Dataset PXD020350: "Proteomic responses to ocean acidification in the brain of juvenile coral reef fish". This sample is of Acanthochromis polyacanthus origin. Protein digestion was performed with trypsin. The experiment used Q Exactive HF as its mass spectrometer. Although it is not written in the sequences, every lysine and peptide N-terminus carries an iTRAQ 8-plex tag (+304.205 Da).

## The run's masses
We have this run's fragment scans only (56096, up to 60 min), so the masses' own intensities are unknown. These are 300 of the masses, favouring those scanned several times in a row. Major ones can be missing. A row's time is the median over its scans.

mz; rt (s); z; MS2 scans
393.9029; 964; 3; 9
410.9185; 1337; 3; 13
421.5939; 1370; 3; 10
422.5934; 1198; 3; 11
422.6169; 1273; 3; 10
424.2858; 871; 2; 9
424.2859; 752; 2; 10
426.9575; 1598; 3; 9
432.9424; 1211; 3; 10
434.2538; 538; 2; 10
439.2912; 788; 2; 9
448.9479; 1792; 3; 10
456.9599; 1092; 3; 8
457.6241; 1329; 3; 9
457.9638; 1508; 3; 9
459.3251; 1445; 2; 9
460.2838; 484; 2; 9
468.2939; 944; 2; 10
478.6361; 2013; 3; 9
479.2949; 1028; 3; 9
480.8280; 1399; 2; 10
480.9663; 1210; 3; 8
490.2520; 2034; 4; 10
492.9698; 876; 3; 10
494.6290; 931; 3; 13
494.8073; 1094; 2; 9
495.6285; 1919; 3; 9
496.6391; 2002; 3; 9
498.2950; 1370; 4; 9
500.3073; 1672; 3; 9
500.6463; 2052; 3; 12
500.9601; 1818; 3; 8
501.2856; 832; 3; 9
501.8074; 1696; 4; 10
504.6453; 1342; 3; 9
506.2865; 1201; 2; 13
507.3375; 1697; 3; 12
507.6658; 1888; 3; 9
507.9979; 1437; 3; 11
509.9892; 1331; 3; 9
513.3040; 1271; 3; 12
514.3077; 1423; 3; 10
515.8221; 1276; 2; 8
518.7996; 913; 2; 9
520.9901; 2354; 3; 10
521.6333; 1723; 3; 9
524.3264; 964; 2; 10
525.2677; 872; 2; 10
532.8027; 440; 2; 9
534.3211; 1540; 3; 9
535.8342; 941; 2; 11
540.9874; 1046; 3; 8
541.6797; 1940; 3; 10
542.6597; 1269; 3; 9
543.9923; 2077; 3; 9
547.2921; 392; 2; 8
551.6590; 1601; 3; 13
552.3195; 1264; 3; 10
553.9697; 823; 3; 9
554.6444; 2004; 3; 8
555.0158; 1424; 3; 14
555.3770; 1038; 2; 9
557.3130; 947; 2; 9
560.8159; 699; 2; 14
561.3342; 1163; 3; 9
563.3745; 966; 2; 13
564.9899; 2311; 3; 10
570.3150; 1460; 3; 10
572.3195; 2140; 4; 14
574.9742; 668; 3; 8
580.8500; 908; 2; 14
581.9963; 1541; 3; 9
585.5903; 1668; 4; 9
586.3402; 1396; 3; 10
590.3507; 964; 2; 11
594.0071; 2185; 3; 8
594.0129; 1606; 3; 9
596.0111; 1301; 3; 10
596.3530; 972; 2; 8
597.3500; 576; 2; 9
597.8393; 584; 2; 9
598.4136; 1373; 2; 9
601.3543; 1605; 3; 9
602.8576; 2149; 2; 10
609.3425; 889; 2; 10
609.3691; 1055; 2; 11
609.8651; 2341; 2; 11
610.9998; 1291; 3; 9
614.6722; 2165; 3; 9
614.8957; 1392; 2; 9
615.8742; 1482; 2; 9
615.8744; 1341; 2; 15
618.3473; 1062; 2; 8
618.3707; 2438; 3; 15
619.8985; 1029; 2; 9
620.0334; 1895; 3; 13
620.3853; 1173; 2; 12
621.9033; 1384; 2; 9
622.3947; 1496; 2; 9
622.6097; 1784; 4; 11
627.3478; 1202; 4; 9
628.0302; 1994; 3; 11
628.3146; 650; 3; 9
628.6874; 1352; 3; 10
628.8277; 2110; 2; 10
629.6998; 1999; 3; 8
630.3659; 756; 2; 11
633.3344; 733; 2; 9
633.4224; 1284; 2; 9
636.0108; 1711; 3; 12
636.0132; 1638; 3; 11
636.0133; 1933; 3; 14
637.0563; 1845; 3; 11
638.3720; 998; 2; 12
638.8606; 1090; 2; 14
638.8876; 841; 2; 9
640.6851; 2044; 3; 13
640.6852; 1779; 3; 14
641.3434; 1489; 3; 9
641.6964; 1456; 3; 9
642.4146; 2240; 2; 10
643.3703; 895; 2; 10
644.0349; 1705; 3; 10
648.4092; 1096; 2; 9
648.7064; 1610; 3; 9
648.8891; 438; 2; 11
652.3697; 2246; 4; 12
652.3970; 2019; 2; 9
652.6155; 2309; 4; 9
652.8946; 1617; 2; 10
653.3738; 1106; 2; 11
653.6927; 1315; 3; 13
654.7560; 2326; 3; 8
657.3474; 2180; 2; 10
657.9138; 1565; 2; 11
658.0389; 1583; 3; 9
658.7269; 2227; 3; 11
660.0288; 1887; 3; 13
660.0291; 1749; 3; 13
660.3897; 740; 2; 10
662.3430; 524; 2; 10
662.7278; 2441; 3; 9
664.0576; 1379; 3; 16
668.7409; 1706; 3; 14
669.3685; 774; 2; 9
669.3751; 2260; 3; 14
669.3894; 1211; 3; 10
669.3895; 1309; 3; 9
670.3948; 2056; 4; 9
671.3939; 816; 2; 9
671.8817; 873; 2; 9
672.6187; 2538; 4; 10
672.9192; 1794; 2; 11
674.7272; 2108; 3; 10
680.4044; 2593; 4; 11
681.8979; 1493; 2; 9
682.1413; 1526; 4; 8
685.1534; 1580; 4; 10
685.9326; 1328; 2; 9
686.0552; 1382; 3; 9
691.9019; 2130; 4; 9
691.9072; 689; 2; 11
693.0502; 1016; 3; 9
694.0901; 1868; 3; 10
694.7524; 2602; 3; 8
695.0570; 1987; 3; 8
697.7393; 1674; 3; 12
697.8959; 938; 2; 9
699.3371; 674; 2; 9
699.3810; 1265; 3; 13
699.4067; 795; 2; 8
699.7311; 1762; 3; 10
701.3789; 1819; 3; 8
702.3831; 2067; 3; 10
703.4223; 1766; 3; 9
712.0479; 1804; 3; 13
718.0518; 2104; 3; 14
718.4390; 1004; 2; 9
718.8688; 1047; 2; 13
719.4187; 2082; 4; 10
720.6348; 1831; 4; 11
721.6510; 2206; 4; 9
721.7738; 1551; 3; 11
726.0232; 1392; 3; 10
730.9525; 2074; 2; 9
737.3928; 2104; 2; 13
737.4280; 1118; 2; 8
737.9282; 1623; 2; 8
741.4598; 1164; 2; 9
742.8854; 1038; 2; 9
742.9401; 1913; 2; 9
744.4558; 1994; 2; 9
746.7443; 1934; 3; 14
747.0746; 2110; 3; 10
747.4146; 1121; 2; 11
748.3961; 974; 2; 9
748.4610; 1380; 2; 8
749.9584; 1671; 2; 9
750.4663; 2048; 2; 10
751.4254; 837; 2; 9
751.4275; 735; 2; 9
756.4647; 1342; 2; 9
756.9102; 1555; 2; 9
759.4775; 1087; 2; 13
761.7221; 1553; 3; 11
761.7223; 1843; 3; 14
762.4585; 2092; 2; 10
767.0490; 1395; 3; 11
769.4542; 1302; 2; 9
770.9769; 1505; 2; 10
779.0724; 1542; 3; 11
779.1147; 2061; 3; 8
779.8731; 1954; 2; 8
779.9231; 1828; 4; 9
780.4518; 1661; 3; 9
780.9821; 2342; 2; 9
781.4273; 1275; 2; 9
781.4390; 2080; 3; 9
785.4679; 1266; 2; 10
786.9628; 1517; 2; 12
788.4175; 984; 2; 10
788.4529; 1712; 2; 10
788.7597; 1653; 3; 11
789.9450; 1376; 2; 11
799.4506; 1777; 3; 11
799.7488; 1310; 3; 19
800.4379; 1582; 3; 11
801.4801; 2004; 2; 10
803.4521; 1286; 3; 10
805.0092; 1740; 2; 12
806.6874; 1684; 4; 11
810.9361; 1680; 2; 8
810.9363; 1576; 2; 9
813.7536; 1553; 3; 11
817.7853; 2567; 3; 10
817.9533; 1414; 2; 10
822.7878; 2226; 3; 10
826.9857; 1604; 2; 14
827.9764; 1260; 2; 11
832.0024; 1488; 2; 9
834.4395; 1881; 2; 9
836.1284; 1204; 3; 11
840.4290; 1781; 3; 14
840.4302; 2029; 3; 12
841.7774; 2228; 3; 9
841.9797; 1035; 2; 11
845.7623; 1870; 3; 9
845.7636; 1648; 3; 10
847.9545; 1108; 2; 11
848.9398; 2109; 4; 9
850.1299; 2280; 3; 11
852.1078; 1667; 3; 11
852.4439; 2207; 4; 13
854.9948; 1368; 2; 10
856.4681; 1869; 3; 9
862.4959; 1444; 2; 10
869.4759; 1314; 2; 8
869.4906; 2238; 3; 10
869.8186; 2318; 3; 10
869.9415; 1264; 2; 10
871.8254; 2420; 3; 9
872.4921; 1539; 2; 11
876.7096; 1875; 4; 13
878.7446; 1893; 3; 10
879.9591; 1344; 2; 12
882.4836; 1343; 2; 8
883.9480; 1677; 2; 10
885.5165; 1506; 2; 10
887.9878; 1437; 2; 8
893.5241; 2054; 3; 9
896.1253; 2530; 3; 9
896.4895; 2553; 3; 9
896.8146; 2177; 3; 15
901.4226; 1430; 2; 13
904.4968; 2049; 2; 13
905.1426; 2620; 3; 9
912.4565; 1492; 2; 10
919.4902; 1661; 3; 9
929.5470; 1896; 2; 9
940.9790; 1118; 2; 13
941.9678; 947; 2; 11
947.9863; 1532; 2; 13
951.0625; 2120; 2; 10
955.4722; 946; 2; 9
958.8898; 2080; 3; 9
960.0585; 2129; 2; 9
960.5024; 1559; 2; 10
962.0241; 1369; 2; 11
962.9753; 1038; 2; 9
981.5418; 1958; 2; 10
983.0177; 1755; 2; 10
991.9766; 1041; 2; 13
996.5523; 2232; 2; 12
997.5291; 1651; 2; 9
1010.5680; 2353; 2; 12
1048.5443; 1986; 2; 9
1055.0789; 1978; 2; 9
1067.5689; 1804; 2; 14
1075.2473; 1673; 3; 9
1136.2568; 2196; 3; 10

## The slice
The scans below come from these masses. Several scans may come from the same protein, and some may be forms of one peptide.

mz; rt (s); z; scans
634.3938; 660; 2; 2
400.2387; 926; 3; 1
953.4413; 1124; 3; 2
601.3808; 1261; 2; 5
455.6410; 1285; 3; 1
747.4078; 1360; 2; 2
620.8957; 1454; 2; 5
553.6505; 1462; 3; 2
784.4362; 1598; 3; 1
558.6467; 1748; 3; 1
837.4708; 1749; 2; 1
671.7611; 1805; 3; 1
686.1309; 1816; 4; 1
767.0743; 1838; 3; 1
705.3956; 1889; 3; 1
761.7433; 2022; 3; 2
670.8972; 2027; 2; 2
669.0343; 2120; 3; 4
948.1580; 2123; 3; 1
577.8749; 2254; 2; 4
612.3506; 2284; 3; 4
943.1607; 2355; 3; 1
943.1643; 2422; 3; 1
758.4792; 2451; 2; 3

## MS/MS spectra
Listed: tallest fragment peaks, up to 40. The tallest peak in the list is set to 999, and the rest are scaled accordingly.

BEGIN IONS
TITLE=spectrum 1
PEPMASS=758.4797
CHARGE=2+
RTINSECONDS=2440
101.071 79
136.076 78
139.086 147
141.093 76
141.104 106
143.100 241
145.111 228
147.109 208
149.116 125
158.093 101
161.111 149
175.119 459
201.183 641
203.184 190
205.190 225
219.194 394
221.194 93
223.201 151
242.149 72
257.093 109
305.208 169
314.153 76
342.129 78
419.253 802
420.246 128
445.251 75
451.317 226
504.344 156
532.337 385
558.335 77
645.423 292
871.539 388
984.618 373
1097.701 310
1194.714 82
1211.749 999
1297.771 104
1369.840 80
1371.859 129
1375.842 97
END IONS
Ions assigned:
175.12: y1 +R
445.25: y4 +QAA
558.34: y5 +L
871.54: y8 +ISL
984.62: y9 +L
1097.70: y10 +L
419.25: b1 +N
532.34: b2 +L
645.42: b3 +L
158.09: y1-NH3
504.34: a2
101.07: imm. Q
Sequences that fit:
1. NLLISLLQAAR 0.99

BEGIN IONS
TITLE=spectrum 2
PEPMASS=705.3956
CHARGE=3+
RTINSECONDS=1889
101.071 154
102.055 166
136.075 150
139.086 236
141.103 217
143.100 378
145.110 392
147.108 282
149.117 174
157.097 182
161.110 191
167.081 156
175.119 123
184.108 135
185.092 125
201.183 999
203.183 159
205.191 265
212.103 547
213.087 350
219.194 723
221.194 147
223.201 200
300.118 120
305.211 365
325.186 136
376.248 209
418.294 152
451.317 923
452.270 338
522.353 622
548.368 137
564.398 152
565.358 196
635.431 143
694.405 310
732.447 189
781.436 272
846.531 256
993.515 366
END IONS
Ions assigned:
451.32: y1 +K
522.35: y2 +A
635.43: y3 +I
846.53: y5 +PN
565.36: b2 +FL
694.41: b3 +E
781.44: b4 +S
993.52: b6 +PD
732.45: y4-NH3
300.12: internal SPD
325.19: internal PNI
101.07: imm. Q
102.06: imm. E
305.21: whole tag
Sequences that fit:
1. FLESPDFQPNIAK 0.99

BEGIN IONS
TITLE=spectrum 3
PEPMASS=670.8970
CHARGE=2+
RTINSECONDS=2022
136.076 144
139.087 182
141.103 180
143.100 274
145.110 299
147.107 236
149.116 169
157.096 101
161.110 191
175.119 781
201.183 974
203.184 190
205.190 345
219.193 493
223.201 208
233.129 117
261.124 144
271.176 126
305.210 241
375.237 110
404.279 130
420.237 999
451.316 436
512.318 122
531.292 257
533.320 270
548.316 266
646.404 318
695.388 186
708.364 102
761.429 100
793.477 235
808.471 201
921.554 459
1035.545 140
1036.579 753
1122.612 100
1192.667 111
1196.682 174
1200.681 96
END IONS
Ions assigned:
175.12: y1 +R
548.32: y4 +PYI
695.39: y5 +F
808.47: y6 +L
921.55: y7 +I
420.24: b1 +D
533.32: b2 +I
646.40: b3 +L
793.48: b4 +F
271.18: y2-NH3
531.29: y4-NH3
136.08: imm. Y
305.21: whole tag
Sequences that fit:
1. DILFPYIR 0.99

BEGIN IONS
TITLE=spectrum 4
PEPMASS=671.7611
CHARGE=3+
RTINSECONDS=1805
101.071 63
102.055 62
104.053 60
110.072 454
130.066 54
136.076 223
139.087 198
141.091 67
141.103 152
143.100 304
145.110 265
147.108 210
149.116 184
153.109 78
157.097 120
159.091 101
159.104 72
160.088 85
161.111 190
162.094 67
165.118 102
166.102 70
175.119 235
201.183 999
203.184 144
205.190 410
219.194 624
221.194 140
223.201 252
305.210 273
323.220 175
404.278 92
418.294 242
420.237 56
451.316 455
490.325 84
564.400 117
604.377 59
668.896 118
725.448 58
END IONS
Ions assigned:
451.32: y1 +K
564.40: y2 +I
418.29: b1 +L
490.33: b3++ +KE
604.38: b5++ +VE
668.90: b6++ +E
725.45: b7++ +L
102.06: imm. E
305.21: whole tag
Sequences that fit:
1. LKEVEELIK 0.90

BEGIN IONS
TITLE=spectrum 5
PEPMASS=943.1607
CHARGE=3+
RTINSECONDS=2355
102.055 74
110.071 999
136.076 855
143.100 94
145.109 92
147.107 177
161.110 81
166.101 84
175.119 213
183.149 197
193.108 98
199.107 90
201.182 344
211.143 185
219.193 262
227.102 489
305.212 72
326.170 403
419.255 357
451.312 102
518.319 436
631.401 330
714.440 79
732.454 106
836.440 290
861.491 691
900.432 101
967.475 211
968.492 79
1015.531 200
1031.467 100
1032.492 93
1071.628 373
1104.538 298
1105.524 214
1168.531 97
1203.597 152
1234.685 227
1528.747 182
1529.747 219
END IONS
Ions assigned:
175.12: y1 +R
900.43: y7
1031.47: y8 +M
1168.53: y9 +H
419.26: b1 +N
518.32: b2 +V
631.40: b3 +I
732.45: b4 +T
861.49: b5 +E
1071.63: b7 +PI
1234.69: b8 +Y
836.44: y7-CH4SO
967.48: y8-CH4SO
1104.54: y9-CH4SO
1203.60: y10-CH4SO
714.44: b4-H2O
183.15: internal PI-CO
199.11: internal EP-CO
211.14: internal PI
227.10: internal EP
326.17: internal PEV
102.06: imm. E
110.07: imm. H
136.08: imm. Y
305.21: whole tag
Sequences that fit:
1. NVITEPIYPEVVHMFAVNM(+15.99)FR isolated at M+1 0.90
2. NVITEPIYPEVVHM(+15.99)FAVNMFR isolated at M+1 0.05
These differ only in where the modification sits.

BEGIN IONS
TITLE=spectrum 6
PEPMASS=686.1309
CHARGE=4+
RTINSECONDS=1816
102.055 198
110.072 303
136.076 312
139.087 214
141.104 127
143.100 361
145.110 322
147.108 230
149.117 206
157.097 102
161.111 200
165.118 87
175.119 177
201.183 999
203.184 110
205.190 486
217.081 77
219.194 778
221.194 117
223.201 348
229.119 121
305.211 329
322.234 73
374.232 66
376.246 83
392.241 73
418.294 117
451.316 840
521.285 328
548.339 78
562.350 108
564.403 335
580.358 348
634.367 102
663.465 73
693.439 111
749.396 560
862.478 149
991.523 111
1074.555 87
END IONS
Ions assigned:
451.32: y1 +K
580.36: y2 +E
693.44: y3 +L
392.24: b1 +S
521.29: b2 +E
634.37: b3 +I
749.40: b4 +D
862.48: b5 +L
991.52: b6 +E
562.35: y2-H2O
1074.56: b7-H2O
102.06: imm. E
136.08: imm. Y
305.21: whole tag
Sequences that fit:
1. SEIDLETVKDM(+15.99)YLEK 0.99

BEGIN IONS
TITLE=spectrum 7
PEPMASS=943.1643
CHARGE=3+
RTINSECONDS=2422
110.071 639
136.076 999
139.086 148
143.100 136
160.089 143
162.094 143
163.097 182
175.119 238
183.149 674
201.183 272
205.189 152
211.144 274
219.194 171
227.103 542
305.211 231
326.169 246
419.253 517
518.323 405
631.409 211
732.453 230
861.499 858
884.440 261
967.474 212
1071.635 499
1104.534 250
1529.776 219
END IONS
Ions assigned:
175.12: y1 +R
884.44: y7
419.25: b1 +N
518.32: b2 +V
631.41: b3 +I
732.45: b4 +T
861.50: b5 +E
1071.64: b7 +PI
967.47: y8-CH4SO
1104.53: y9-CH4SO
183.15: internal PI-CO
211.14: internal PI
227.10: internal EP
326.17: internal PEV
110.07: imm. H
136.08: imm. Y
305.21: whole tag
Sequences that fit:
1. NVITEPIYPEVVHM(+15.99)FAVNMFR isolated at M+1 0.90

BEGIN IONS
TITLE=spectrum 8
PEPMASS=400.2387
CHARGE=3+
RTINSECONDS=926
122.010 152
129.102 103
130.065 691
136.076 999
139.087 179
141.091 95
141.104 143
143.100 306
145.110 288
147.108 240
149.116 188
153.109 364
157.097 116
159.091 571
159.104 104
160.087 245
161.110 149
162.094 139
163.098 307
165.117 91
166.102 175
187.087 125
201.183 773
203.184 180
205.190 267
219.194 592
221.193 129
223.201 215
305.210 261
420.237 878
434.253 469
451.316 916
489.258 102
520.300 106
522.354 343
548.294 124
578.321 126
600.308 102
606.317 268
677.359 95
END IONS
Ions assigned:
451.32: y1 +K
305.21: whole tag
Sequences that fit:
1. GAGGGGSK 0.30

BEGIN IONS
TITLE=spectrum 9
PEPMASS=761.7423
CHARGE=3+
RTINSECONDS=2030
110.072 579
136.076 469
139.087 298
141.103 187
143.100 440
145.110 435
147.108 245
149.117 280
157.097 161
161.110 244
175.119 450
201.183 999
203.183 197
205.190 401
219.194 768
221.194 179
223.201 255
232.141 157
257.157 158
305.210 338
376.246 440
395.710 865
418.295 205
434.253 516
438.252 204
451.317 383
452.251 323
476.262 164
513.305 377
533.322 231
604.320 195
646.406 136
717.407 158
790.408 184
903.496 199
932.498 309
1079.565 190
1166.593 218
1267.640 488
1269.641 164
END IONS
Ions assigned:
175.12: y1 +R
232.14: y2 +G
476.26: y4 +LM
604.32: y5 +Q
717.41: y6 +L
932.50: y8 +SQ
1079.57: y9 +F
1166.59: y10 +S
1267.64: y11 +T
376.25: b1 +A
513.31: b2 +H
257.16: b2++
790.41: b4 +YN
395.71: b4++
903.50: b5 +L
452.25: b5++
110.07: imm. H
136.08: imm. Y
305.21: whole tag
Sequences that fit:
1. AHYNLITSFSQLQLMGR 0.99

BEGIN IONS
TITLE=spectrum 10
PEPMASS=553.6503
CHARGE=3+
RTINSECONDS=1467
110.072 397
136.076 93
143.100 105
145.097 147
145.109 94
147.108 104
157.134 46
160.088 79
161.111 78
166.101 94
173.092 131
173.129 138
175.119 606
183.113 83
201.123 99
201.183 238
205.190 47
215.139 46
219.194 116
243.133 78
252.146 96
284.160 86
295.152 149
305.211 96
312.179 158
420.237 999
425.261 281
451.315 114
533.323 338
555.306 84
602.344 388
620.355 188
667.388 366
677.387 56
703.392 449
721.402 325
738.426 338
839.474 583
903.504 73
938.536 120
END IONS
Ions assigned:
175.12: y1 +R
312.18: y2 +H
425.26: y3 +L
667.39: y5 +LE
738.43: y6 +A
839.47: y7 +T
938.54: y8 +V
420.24: b1 +D
533.32: b2 +I
620.36: b3 +S
721.40: b4 +T
295.15: y2-NH3
555.31: y10-NH3++
602.34: b3-H2O
703.39: b4-H2O
903.50: b6-H2O
145.10: internal TA-CO
173.09: internal TA
173.13: internal IS-CO
183.11: internal IS-H2O
201.12: internal IS
215.14: internal LE-CO
243.13: internal LE
110.07: imm. H
305.21: whole tag
Sequences that fit:
1. DISTVTALELHR 0.99

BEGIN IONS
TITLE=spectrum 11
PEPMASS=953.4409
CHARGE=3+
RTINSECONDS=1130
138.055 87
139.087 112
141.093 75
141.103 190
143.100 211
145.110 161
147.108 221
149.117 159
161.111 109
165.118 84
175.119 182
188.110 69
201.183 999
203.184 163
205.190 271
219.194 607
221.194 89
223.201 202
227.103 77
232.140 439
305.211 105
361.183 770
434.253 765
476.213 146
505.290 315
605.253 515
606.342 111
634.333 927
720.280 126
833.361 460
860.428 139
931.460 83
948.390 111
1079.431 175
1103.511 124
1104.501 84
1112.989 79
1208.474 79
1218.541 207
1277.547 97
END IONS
Ions assigned:
175.12: y1 +R
232.14: y2 +G
361.18: y3 +E
476.21: y4 +D
605.25: y5 +E
720.28: y6 +D
833.36: y7 +L
948.39: y8 +D
1079.43: y9 +M
1208.47: y10 +E
1112.99: y17++
434.25: b1 +E
505.29: b2 +A
634.33: b3 +E
860.43: b5 +PE
931.46: b6 +A
1103.51: b8 +GD
1218.54: b9 +D
606.34: a3
227.10: internal EP
305.21: whole tag
Sequences that fit:
1. EAEPEAGDDKEMDLDEDEGR 0.99

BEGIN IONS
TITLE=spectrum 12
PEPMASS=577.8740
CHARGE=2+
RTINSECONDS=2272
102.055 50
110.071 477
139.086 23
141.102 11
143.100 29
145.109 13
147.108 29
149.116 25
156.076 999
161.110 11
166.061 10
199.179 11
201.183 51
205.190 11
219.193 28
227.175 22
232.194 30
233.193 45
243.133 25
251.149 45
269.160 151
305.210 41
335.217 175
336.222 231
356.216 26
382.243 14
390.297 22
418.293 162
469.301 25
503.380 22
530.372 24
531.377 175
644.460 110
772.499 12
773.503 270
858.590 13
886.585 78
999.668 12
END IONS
Ions assigned:
156.08: y1 +H
269.16: y2 +L
382.24: y3 +I
418.29: b1 +L
531.38: b2 +L
644.46: b3 +I
773.50: b4 +E
886.59: b5 +I
999.67: b6 +L
251.15: y2-H2O
390.30: a1
503.38: a2
858.59: a5
199.18: internal LI-CO
227.18: internal LI
243.13: internal IE
356.22: internal LIE
469.30: internal LIEI
102.06: imm. E
110.07: imm. H
305.21: whole tag
Sequences that fit:
1. LLIEILH 0.90

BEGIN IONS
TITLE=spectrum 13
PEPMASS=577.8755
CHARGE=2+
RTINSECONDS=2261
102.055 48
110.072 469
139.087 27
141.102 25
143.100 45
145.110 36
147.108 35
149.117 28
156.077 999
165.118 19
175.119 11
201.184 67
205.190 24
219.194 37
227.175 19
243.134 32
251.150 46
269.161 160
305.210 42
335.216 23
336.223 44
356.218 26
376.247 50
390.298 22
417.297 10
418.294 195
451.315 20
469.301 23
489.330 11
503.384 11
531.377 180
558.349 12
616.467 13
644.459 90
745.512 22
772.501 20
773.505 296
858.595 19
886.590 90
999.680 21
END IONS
Same precursor as scan 12 and at about the same time. Shared peaks include scan 12's b1, b2, b3, b4, b5, b6, y1 and y2.
Ions assigned:
156.08: y1 +H
269.16: y2 +L
418.29: b1 +L
531.38: b2 +L
644.46: b3 +I
773.51: b4 +E
886.59: b5 +I
999.68: b6 +L
251.15: y2-H2O
390.30: a1
503.38: a2
616.47: a3
745.51: a4
858.60: a5
227.18: internal LI
243.13: internal IE
356.22: internal LIE
469.30: internal LIEI
102.06: imm. E
110.07: imm. H
305.21: whole tag
Sequences that fit:
1. LLIEILH 0.90

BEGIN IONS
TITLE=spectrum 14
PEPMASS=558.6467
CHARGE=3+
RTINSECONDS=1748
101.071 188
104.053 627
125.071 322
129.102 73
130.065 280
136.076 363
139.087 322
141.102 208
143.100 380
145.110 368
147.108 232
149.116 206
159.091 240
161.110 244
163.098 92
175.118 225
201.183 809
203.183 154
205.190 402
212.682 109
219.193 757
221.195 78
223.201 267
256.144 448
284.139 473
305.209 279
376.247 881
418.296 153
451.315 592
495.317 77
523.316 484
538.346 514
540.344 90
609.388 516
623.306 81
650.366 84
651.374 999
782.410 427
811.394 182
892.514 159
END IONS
Ions assigned:
451.32: y1 +K
538.35: y2 +S
609.39: y3 +A
892.51: y5 +PW
376.25: b1 +A
523.32: b2 +F
651.37: b3 +Q
782.41: b4 +M
495.32: a2
256.14: internal PW-CO
284.14: internal PW
101.07: imm. Q
104.05: imm. M
159.09: imm. W
305.21: whole tag
Sequences that fit:
1. AFQMPWASK 0.99

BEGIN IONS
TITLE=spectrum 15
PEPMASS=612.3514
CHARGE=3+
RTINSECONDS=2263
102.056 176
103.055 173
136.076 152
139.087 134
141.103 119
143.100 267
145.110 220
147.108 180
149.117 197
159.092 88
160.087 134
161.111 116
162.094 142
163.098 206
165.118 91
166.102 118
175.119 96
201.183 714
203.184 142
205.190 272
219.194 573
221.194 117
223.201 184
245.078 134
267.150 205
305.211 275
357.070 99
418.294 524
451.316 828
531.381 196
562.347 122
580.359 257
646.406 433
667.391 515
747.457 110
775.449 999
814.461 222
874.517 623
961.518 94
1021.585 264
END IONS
Ions assigned:
451.32: y1 +K
580.36: y2 +E
667.39: y3 +S
814.46: y4 +F
961.52: y5 +F
418.29: b1 +L
531.38: b2 +L
646.41: b3 +D
775.45: b4 +E
874.52: b5 +V
1021.59: b6 +F
562.35: y2-H2O
747.46: a4
245.08: internal DE
102.06: imm. E
305.21: whole tag
Sequences that fit:
1. LLDEVFFSEK 0.99

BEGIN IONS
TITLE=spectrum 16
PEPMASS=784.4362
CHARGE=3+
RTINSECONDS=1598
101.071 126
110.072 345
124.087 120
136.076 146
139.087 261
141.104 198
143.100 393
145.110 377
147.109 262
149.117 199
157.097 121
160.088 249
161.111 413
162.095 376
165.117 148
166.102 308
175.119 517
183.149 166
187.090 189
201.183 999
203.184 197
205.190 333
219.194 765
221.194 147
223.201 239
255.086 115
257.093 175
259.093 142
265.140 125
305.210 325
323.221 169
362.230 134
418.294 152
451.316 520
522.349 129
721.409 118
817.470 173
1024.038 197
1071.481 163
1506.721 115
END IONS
Ions assigned:
175.12: y1 +R
1071.48: y11
1506.72: y16
362.23: b1 +G
305.21: whole tag
Sequences that fit:
1. GTLIRPGAPISSGGFSGVMSR 0.60

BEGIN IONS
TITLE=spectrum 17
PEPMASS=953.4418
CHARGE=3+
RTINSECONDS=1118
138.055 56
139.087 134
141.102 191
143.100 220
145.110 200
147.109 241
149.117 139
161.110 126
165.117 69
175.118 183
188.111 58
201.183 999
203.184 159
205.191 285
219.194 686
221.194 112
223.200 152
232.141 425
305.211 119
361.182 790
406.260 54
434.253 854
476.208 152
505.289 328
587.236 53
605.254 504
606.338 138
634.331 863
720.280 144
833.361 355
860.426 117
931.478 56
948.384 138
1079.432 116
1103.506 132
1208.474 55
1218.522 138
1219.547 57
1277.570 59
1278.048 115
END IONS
The same precursor as scan 11 and at about the same time. Shared peaks include scan 11's y3, y4, y5, y6, y7, y8, y9 and y10.
Ions assigned:
175.12: y1 +R
232.14: y2 +G
361.18: y3 +E
476.21: y4 +D
605.25: y5 +E
720.28: y6 +D
833.36: y7 +L
948.38: y8 +D
1079.43: y9 +M
1208.47: y10 +E
434.25: b1 +E
505.29: b2 +A
634.33: b3 +E
860.43: b5 +PE
931.48: b6 +A
1103.51: b8 +GD
1218.52: b9 +D
587.24: y5-H2O
406.26: a1
606.34: a3
305.21: whole tag
Sequences that fit:
1. EAEPEAGDDKEMDLDEDEGR 0.99

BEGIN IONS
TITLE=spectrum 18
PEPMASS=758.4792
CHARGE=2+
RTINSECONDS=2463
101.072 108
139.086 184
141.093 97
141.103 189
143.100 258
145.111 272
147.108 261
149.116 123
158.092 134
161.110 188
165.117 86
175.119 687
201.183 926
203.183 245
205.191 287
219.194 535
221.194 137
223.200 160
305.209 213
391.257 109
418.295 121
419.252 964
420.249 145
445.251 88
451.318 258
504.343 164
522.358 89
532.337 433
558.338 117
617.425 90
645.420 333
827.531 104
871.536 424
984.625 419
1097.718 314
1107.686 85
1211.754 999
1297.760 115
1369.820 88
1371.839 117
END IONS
Same precursor as scan 1 and at about the same time. Shared peaks include scan 1's b2, b3, y1, y4, y5, y8, y9 and y10.
Ions assigned:
175.12: y1 +R
445.25: y4 +QAA
558.34: y5 +L
871.54: y8 +ISL
984.63: y9 +L
1097.72: y10 +L
419.25: b1 +N
532.34: b2 +L
645.42: b3 +L
158.09: y1-NH3
827.53: b5-H2O
391.26: a1
504.34: a2
617.43: a3
101.07: imm. Q
Sequences that fit:
1. NLLISLLQAAR 0.99

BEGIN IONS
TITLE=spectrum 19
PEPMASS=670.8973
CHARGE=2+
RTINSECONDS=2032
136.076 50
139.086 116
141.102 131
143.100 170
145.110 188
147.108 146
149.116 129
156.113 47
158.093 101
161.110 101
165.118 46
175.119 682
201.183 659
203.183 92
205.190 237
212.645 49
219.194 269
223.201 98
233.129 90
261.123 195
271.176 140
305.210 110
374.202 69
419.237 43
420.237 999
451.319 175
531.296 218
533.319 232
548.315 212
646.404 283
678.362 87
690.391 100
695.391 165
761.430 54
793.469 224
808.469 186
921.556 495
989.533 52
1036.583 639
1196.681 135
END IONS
The same precursor as scan 3 and at about the same time. The peaks in common include that scan's b2, b3, b4, y1, y4, y5, y6 and y7.
Ions assigned:
175.12: y1 +R
548.32: y4 +PYI
695.39: y5 +F
808.47: y6 +L
921.56: y7 +I
420.24: b1 +D
533.32: b2 +I
646.40: b3 +L
793.47: b4 +F
158.09: y1-NH3
271.18: y2-NH3
531.30: y4-NH3
678.36: y5-NH3
233.13: internal PY-CO
261.12: internal PY
136.08: imm. Y
305.21: whole tag
Sequences that fit:
1. DILFPYIR 0.99

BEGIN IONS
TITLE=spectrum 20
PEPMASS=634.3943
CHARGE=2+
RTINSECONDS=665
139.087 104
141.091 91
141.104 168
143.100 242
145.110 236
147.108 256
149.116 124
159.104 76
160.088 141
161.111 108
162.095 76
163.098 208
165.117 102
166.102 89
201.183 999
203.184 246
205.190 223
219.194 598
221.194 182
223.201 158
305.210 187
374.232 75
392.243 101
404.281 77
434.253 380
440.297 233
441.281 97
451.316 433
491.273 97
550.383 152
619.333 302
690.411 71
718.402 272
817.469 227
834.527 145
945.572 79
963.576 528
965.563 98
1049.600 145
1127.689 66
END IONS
Ions assigned: no ion series assigned
Sequences that fit: no confident match

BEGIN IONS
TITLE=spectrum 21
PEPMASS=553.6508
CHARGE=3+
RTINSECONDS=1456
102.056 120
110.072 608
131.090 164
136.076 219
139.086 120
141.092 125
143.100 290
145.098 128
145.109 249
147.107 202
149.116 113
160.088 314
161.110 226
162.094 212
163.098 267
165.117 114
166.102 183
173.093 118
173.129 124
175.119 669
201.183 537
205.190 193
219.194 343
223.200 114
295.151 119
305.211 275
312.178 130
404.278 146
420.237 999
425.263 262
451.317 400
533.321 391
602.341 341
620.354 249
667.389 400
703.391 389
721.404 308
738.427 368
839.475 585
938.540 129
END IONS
Same precursor as scan 10 and at about the same time. Shared peaks include scan 10's b4, y1, y2, y3, y5, y6, y7 and y8.
Ions assigned:
175.12: y1 +R
312.18: y2 +H
425.26: y3 +L
667.39: y5 +LE
738.43: y6 +A
839.48: y7 +T
938.54: y8 +V
420.24: b1 +D
533.32: b2 +I
620.35: b3 +S
721.40: b4 +T
295.15: y2-NH3
602.34: b3-H2O
703.39: b4-H2O
145.10: internal TA-CO
173.09: internal TA
102.06: imm. E
110.07: imm. H
305.21: whole tag
Sequences that fit:
1. DISTVTALELHR 0.99

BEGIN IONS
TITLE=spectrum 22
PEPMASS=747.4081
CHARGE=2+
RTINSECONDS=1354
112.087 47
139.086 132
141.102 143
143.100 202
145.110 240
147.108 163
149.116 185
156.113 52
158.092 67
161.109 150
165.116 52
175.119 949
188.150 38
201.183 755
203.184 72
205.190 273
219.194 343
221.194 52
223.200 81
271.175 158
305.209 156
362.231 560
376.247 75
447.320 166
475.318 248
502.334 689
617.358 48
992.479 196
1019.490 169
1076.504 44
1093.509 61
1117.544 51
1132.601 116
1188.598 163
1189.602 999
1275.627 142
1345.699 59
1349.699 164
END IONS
Ions assigned:
175.12: y1 +R
502.33: y4 +TLI
617.36: y5 +D
1019.49: y9
1132.60: y10 +L
362.23: b1 +G
475.32: b2 +L
992.48: b7
158.09: y1-NH3
271.18: y2-NH3
1188.60: b9-H2O
447.32: a2
112.09: imm. R-NH3
Sequences that fit:
1. GLGTDEDTLIR 0.99

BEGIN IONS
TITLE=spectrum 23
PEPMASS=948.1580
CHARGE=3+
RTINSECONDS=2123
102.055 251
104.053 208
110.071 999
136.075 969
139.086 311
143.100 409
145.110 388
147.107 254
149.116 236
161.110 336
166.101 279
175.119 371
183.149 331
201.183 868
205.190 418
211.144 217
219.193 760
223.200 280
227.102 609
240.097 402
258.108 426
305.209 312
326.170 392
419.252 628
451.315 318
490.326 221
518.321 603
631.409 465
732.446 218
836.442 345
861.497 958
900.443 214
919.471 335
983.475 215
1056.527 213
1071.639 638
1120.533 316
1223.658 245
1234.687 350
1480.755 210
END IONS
Ions assigned:
175.12: y1 +R
900.44: y7
419.25: b1 +N
518.32: b2 +V
631.41: b3 +I
732.45: b4 +T
861.50: b5 +E
1071.64: b7 +PI
1234.69: b8 +Y
836.44: y7-CH4SO
983.48: y8-CH4SO
1120.53: y9-CH4SO
490.33: a2
183.15: internal PI-CO
211.14: internal PI
227.10: internal EP
326.17: internal PEV
102.06: imm. E
104.05: imm. M
110.07: imm. H
136.08: imm. Y
Sequences that fit:
1. NVITEPIYPEVVHM(+15.99)FAVNM(+15.99)FR 0.90

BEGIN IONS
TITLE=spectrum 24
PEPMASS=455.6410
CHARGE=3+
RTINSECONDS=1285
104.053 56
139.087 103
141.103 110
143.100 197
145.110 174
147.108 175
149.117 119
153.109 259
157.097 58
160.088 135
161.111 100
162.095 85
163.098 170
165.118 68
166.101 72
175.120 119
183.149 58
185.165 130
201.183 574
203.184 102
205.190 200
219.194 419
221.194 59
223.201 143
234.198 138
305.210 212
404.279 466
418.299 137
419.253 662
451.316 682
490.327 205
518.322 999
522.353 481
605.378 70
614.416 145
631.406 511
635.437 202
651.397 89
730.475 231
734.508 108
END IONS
Ions assigned:
451.32: y1 +K
522.35: y2 +A
635.44: y3 +I
734.51: y4 +V
419.25: b1 +N
518.32: b2 +V
631.41: b3 +I
730.48: b4 +V
490.33: a2
305.21: whole tag
Sequences that fit:
1. NVIVIAK 0.99

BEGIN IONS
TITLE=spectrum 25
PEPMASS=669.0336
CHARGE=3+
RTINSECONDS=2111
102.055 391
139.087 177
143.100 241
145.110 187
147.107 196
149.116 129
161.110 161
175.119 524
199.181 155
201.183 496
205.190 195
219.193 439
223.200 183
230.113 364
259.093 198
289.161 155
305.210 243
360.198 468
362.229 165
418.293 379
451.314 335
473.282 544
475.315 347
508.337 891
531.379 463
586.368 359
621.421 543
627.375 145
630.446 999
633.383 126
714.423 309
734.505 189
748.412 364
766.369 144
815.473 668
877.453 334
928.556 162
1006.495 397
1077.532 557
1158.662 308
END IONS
Ions assigned:
175.12: y1 +R
289.16: y2 +N
360.20: y3 +A
473.28: y4 +L
586.37: y5 +I
714.42: y6 +Q
815.47: y7 +T
928.56: y8 +I
362.23: b1 +G
475.32: b2 +L
633.38: b4 +GT
748.41: b5 +D
877.45: b6 +E
1006.50: b7 +E
1077.53: b8 +A
230.11: internal TQ
259.09: internal EE
102.06: imm. E
305.21: whole tag
Sequences that fit:
1. GLGTDEEAITQILANR 0.99

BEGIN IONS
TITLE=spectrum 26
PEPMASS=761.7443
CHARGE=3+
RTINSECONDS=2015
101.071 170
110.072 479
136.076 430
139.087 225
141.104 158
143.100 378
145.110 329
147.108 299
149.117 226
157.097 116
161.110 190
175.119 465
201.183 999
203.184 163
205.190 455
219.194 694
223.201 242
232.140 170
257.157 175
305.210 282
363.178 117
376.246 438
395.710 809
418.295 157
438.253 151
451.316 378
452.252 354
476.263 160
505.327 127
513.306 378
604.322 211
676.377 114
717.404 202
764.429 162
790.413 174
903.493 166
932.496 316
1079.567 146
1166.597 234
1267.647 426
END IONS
Same precursor as scan 9 and at about the same time. Recurring here: that scan's y2, y4, y5, y6, y8, y9, y10 and y11.
Ions assigned:
175.12: y1 +R
232.14: y2 +G
363.18: y3 +M
476.26: y4 +L
604.32: y5 +Q
717.40: y6 +L
932.50: y8 +SQ
1079.57: y9 +F
1166.60: y10 +S
1267.65: y11 +T
376.25: b1 +A
513.31: b2 +H
257.16: b2++
676.38: b3 +Y
790.41: b4 +N
395.71: b4++
903.49: b5 +L
452.25: b5++
101.07: imm. Q
110.07: imm. H
136.08: imm. Y
305.21: whole tag
Sequences that fit:
1. AHYNLITSFSQLQLMGR 0.99

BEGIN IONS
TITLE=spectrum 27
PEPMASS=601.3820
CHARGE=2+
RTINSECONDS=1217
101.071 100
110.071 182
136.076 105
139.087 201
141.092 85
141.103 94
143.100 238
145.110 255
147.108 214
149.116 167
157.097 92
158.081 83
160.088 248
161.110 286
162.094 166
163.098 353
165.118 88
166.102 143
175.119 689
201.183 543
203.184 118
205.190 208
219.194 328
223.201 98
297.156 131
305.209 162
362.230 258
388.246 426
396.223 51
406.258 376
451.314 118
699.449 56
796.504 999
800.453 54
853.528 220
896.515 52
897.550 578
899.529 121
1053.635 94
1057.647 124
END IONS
Ions assigned:
175.12: y1 +R
699.45: y6
796.50: y7 +P
406.26: b1 +T
897.55: b6-NH3
297.16: internal PAQ
396.22: internal PAQV
101.07: imm. Q
Sequences that fit:
1. TPAQVLIR 0.45
2. TPAQVLLR 0.45
I/L variants: identical fragment masses.

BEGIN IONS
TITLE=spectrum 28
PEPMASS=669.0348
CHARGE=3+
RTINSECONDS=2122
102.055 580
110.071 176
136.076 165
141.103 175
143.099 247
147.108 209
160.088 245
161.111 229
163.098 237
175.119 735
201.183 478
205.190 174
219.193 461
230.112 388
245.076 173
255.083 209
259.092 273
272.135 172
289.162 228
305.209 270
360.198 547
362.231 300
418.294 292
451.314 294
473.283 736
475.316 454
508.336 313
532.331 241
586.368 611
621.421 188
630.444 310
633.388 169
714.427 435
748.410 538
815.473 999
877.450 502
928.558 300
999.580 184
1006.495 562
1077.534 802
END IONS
Same precursor as scan 25 and at about the same time. Shared peaks include scan 25's y1, y2, y3, y4, y5, y6, y7 and y8.
Ions assigned:
175.12: y1 +R
289.16: y2 +N
360.20: y3 +A
473.28: y4 +L
586.37: y5 +I
714.43: y6 +Q
815.47: y7 +T
928.56: y8 +I
999.58: y9 +A
362.23: b1 +G
475.32: b2 +L
532.33: b3 +G
633.39: b4 +T
748.41: b5 +D
877.45: b6 +E
1006.50: b7 +E
1077.53: b8 +A
272.14: y2-NH3
230.11: internal TQ
245.08: internal DE
259.09: internal EE
102.06: imm. E
305.21: whole tag
Sequences that fit:
1. GLGTDEEAITQILANR 0.99

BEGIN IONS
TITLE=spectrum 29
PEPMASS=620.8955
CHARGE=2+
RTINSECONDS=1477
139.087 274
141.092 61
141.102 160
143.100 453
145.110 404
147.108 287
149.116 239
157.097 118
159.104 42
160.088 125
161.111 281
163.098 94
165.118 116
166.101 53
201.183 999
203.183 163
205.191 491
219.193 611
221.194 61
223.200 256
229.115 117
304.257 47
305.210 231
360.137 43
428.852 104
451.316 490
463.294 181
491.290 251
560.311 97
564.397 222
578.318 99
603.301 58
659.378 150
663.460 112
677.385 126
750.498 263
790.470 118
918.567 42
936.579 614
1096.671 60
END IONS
Ions assigned: no ion series assigned
Sequences that fit: unassigned

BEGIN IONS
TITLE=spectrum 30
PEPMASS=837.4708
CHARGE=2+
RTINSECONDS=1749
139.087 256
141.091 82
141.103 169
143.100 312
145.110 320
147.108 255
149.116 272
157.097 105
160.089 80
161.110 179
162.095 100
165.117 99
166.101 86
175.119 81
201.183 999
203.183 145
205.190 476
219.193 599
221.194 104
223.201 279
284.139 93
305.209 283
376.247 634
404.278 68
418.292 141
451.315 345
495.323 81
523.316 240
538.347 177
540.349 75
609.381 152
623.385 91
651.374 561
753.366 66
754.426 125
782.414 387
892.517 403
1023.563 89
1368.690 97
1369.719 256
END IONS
The same neutral mass as scan 14, in a different charge state and at about the same time. The peaks in common include scan 14's b1, b2, b3, b4, y1, y2, y3 and y5.
Ions assigned:
451.32: y1 +K
538.35: y2 +S
609.38: y3 +A
892.52: y5 +PW
1023.56: y6 +M
376.25: b1 +A
523.32: b2 +F
651.37: b3 +Q
782.41: b4 +M
495.32: a2
623.39: a3
305.21: whole tag
Sequences that fit:
1. AFQMPWASK 0.99

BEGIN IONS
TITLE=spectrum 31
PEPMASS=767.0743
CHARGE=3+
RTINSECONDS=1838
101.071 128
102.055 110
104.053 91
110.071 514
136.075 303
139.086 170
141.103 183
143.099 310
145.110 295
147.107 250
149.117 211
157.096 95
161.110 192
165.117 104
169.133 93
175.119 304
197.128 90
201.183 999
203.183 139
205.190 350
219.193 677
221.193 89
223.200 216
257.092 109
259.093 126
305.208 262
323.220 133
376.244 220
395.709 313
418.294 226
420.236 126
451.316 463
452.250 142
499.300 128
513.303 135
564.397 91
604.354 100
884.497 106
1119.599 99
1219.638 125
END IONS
Relative to scan 26, this peptide measures about 15.99 Da heavier. Recurring here: that scan's b1, b2, b4++, b5++ and y1.
Ions assigned:
175.12: y1 +R
376.24: b1 +A
513.30: b2 +H
395.71: b4++ +YN
452.25: b5++ +L
1219.64: y11-CH4SO
101.07: imm. Q
104.05: imm. M
110.07: imm. H
136.08: imm. Y
305.21: whole tag
Sequences that fit:
1. AHYNLITSFSQLQLM(+15.99)GR 0.90

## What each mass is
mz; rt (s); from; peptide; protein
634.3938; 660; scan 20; unknown; -
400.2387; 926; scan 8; GAGGGGSK (only a guess); Inactive tyrosine-protein kinase PEAK1 (A0A3Q1F2I6), if the peptide is right
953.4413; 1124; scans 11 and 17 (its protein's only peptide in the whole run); EAEPEAGDDKEMDLDEDEGR; Eukaryotic translation initiation factor 2 subunit 2 (A0A3Q1HQL7) (rests on one peptide)
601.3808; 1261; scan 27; TPAQVLIR (I or L uncertain); aldose reductase (A0A3Q1EZ34)
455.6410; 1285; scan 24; NVIVIAK; aldose reductase (A0A3Q1EZ34)
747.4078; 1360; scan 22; GLGTDEDTLIR; Annexin (A0A3Q1GPK9)
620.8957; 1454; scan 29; unknown; -
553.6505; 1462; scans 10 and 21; DISTVTALELHR; Serine/threonine protein phosphatase 2A regulatory subunit (A0A3Q1FHY6)
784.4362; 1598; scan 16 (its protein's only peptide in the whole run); GTLIRPGAPISSGGFSGVMSR (uncertain); ArfGAP with GTPase domain, ankyrin repeat and PH domain 2 (A0A3Q1ENX9), if the peptide is right (rests on one peptide)
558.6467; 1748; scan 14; AFQMPWASK; aldose reductase (A0A3Q1EZ34)
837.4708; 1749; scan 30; AFQMPWASK; aldose reductase (A0A3Q1EZ34)
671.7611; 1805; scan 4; LKEVEELIK; Proteasome subunit alpha type (A0A3Q1GCJ5)
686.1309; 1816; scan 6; SEIDLETVKDM(+15.99)YLEK; Annexin (A0A3Q1GPK9)
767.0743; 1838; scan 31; AHYNLITSFSQLQLM(+15.99)GR; ENOPH1
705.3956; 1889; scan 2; FLESPDFQPNIAK; Serine/threonine protein phosphatase 2A regulatory subunit (A0A3Q1FHY6)
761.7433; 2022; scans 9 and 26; AHYNLITSFSQLQLMGR; ENOPH1
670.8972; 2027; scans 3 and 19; DILFPYIR; ENOPH1
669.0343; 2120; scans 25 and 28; GLGTDEEAITQILANR; Annexin (A0A3Q1GPK9)
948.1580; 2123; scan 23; NVITEPIYPEVVHM(+15.99)FAVNM(+15.99)FR; Serine/threonine protein phosphatase 2A regulatory subunit (A0A3Q1FHY6)
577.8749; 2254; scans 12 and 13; LLIEILH; Annexin (A0A3Q1GPK9)
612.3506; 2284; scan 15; LLDEVFFSEK; Proteasome subunit alpha type (A0A3Q1GCJ5)
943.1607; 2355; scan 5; NVITEPIYPEVVHMFAVNM(+15.99)FR isolated at M+1 (site uncertain); Serine/threonine protein phosphatase 2A regulatory subunit (A0A3Q1FHY6)
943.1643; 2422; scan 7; NVITEPIYPEVVHM(+15.99)FAVNMFR isolated at M+1; Serine/threonine protein phosphatase 2A regulatory subunit (A0A3Q1FHY6)
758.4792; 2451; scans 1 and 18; NLLISLLQAAR; Annexin (A0A3Q1GPK9)

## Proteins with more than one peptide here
- Scans 1, 6, 12, 13, 18, 22, 25 and 28: 5 peptides of Annexin (A0A3Q1GPK9). These scans cover residues 29-44, 150-160, 260-270, 276-290 and 310-316 of its 316 residues.
- Scans 2, 5, 7, 10, 21 and 23: 3 peptides of Serine/threonine protein phosphatase 2A regulatory subunit (A0A3Q1FHY6). These scans cover residues 137-157, 196-208 and 554-565 of its 577 residues.
- Scans 3, 9, 19, 26 and 31: 2 peptides of Enolase-phosphatase E1 (ENOPH1, A0A3Q1EL53). These scans cover residues 29-36 and 244-260 of its 261 residues.
- Scans 4 and 15: 2 peptides of Proteasome subunit alpha type (A0A3Q1GCJ5). These scans cover residues 55-64 and 230-238 of its 262 residues.
- Scans 14, 24, 27 and 30: 3 peptides of aldose reductase (A0A3Q1EZ34). These scans cover residues 244-251, 257-263 and 298-306 of its 316 residues.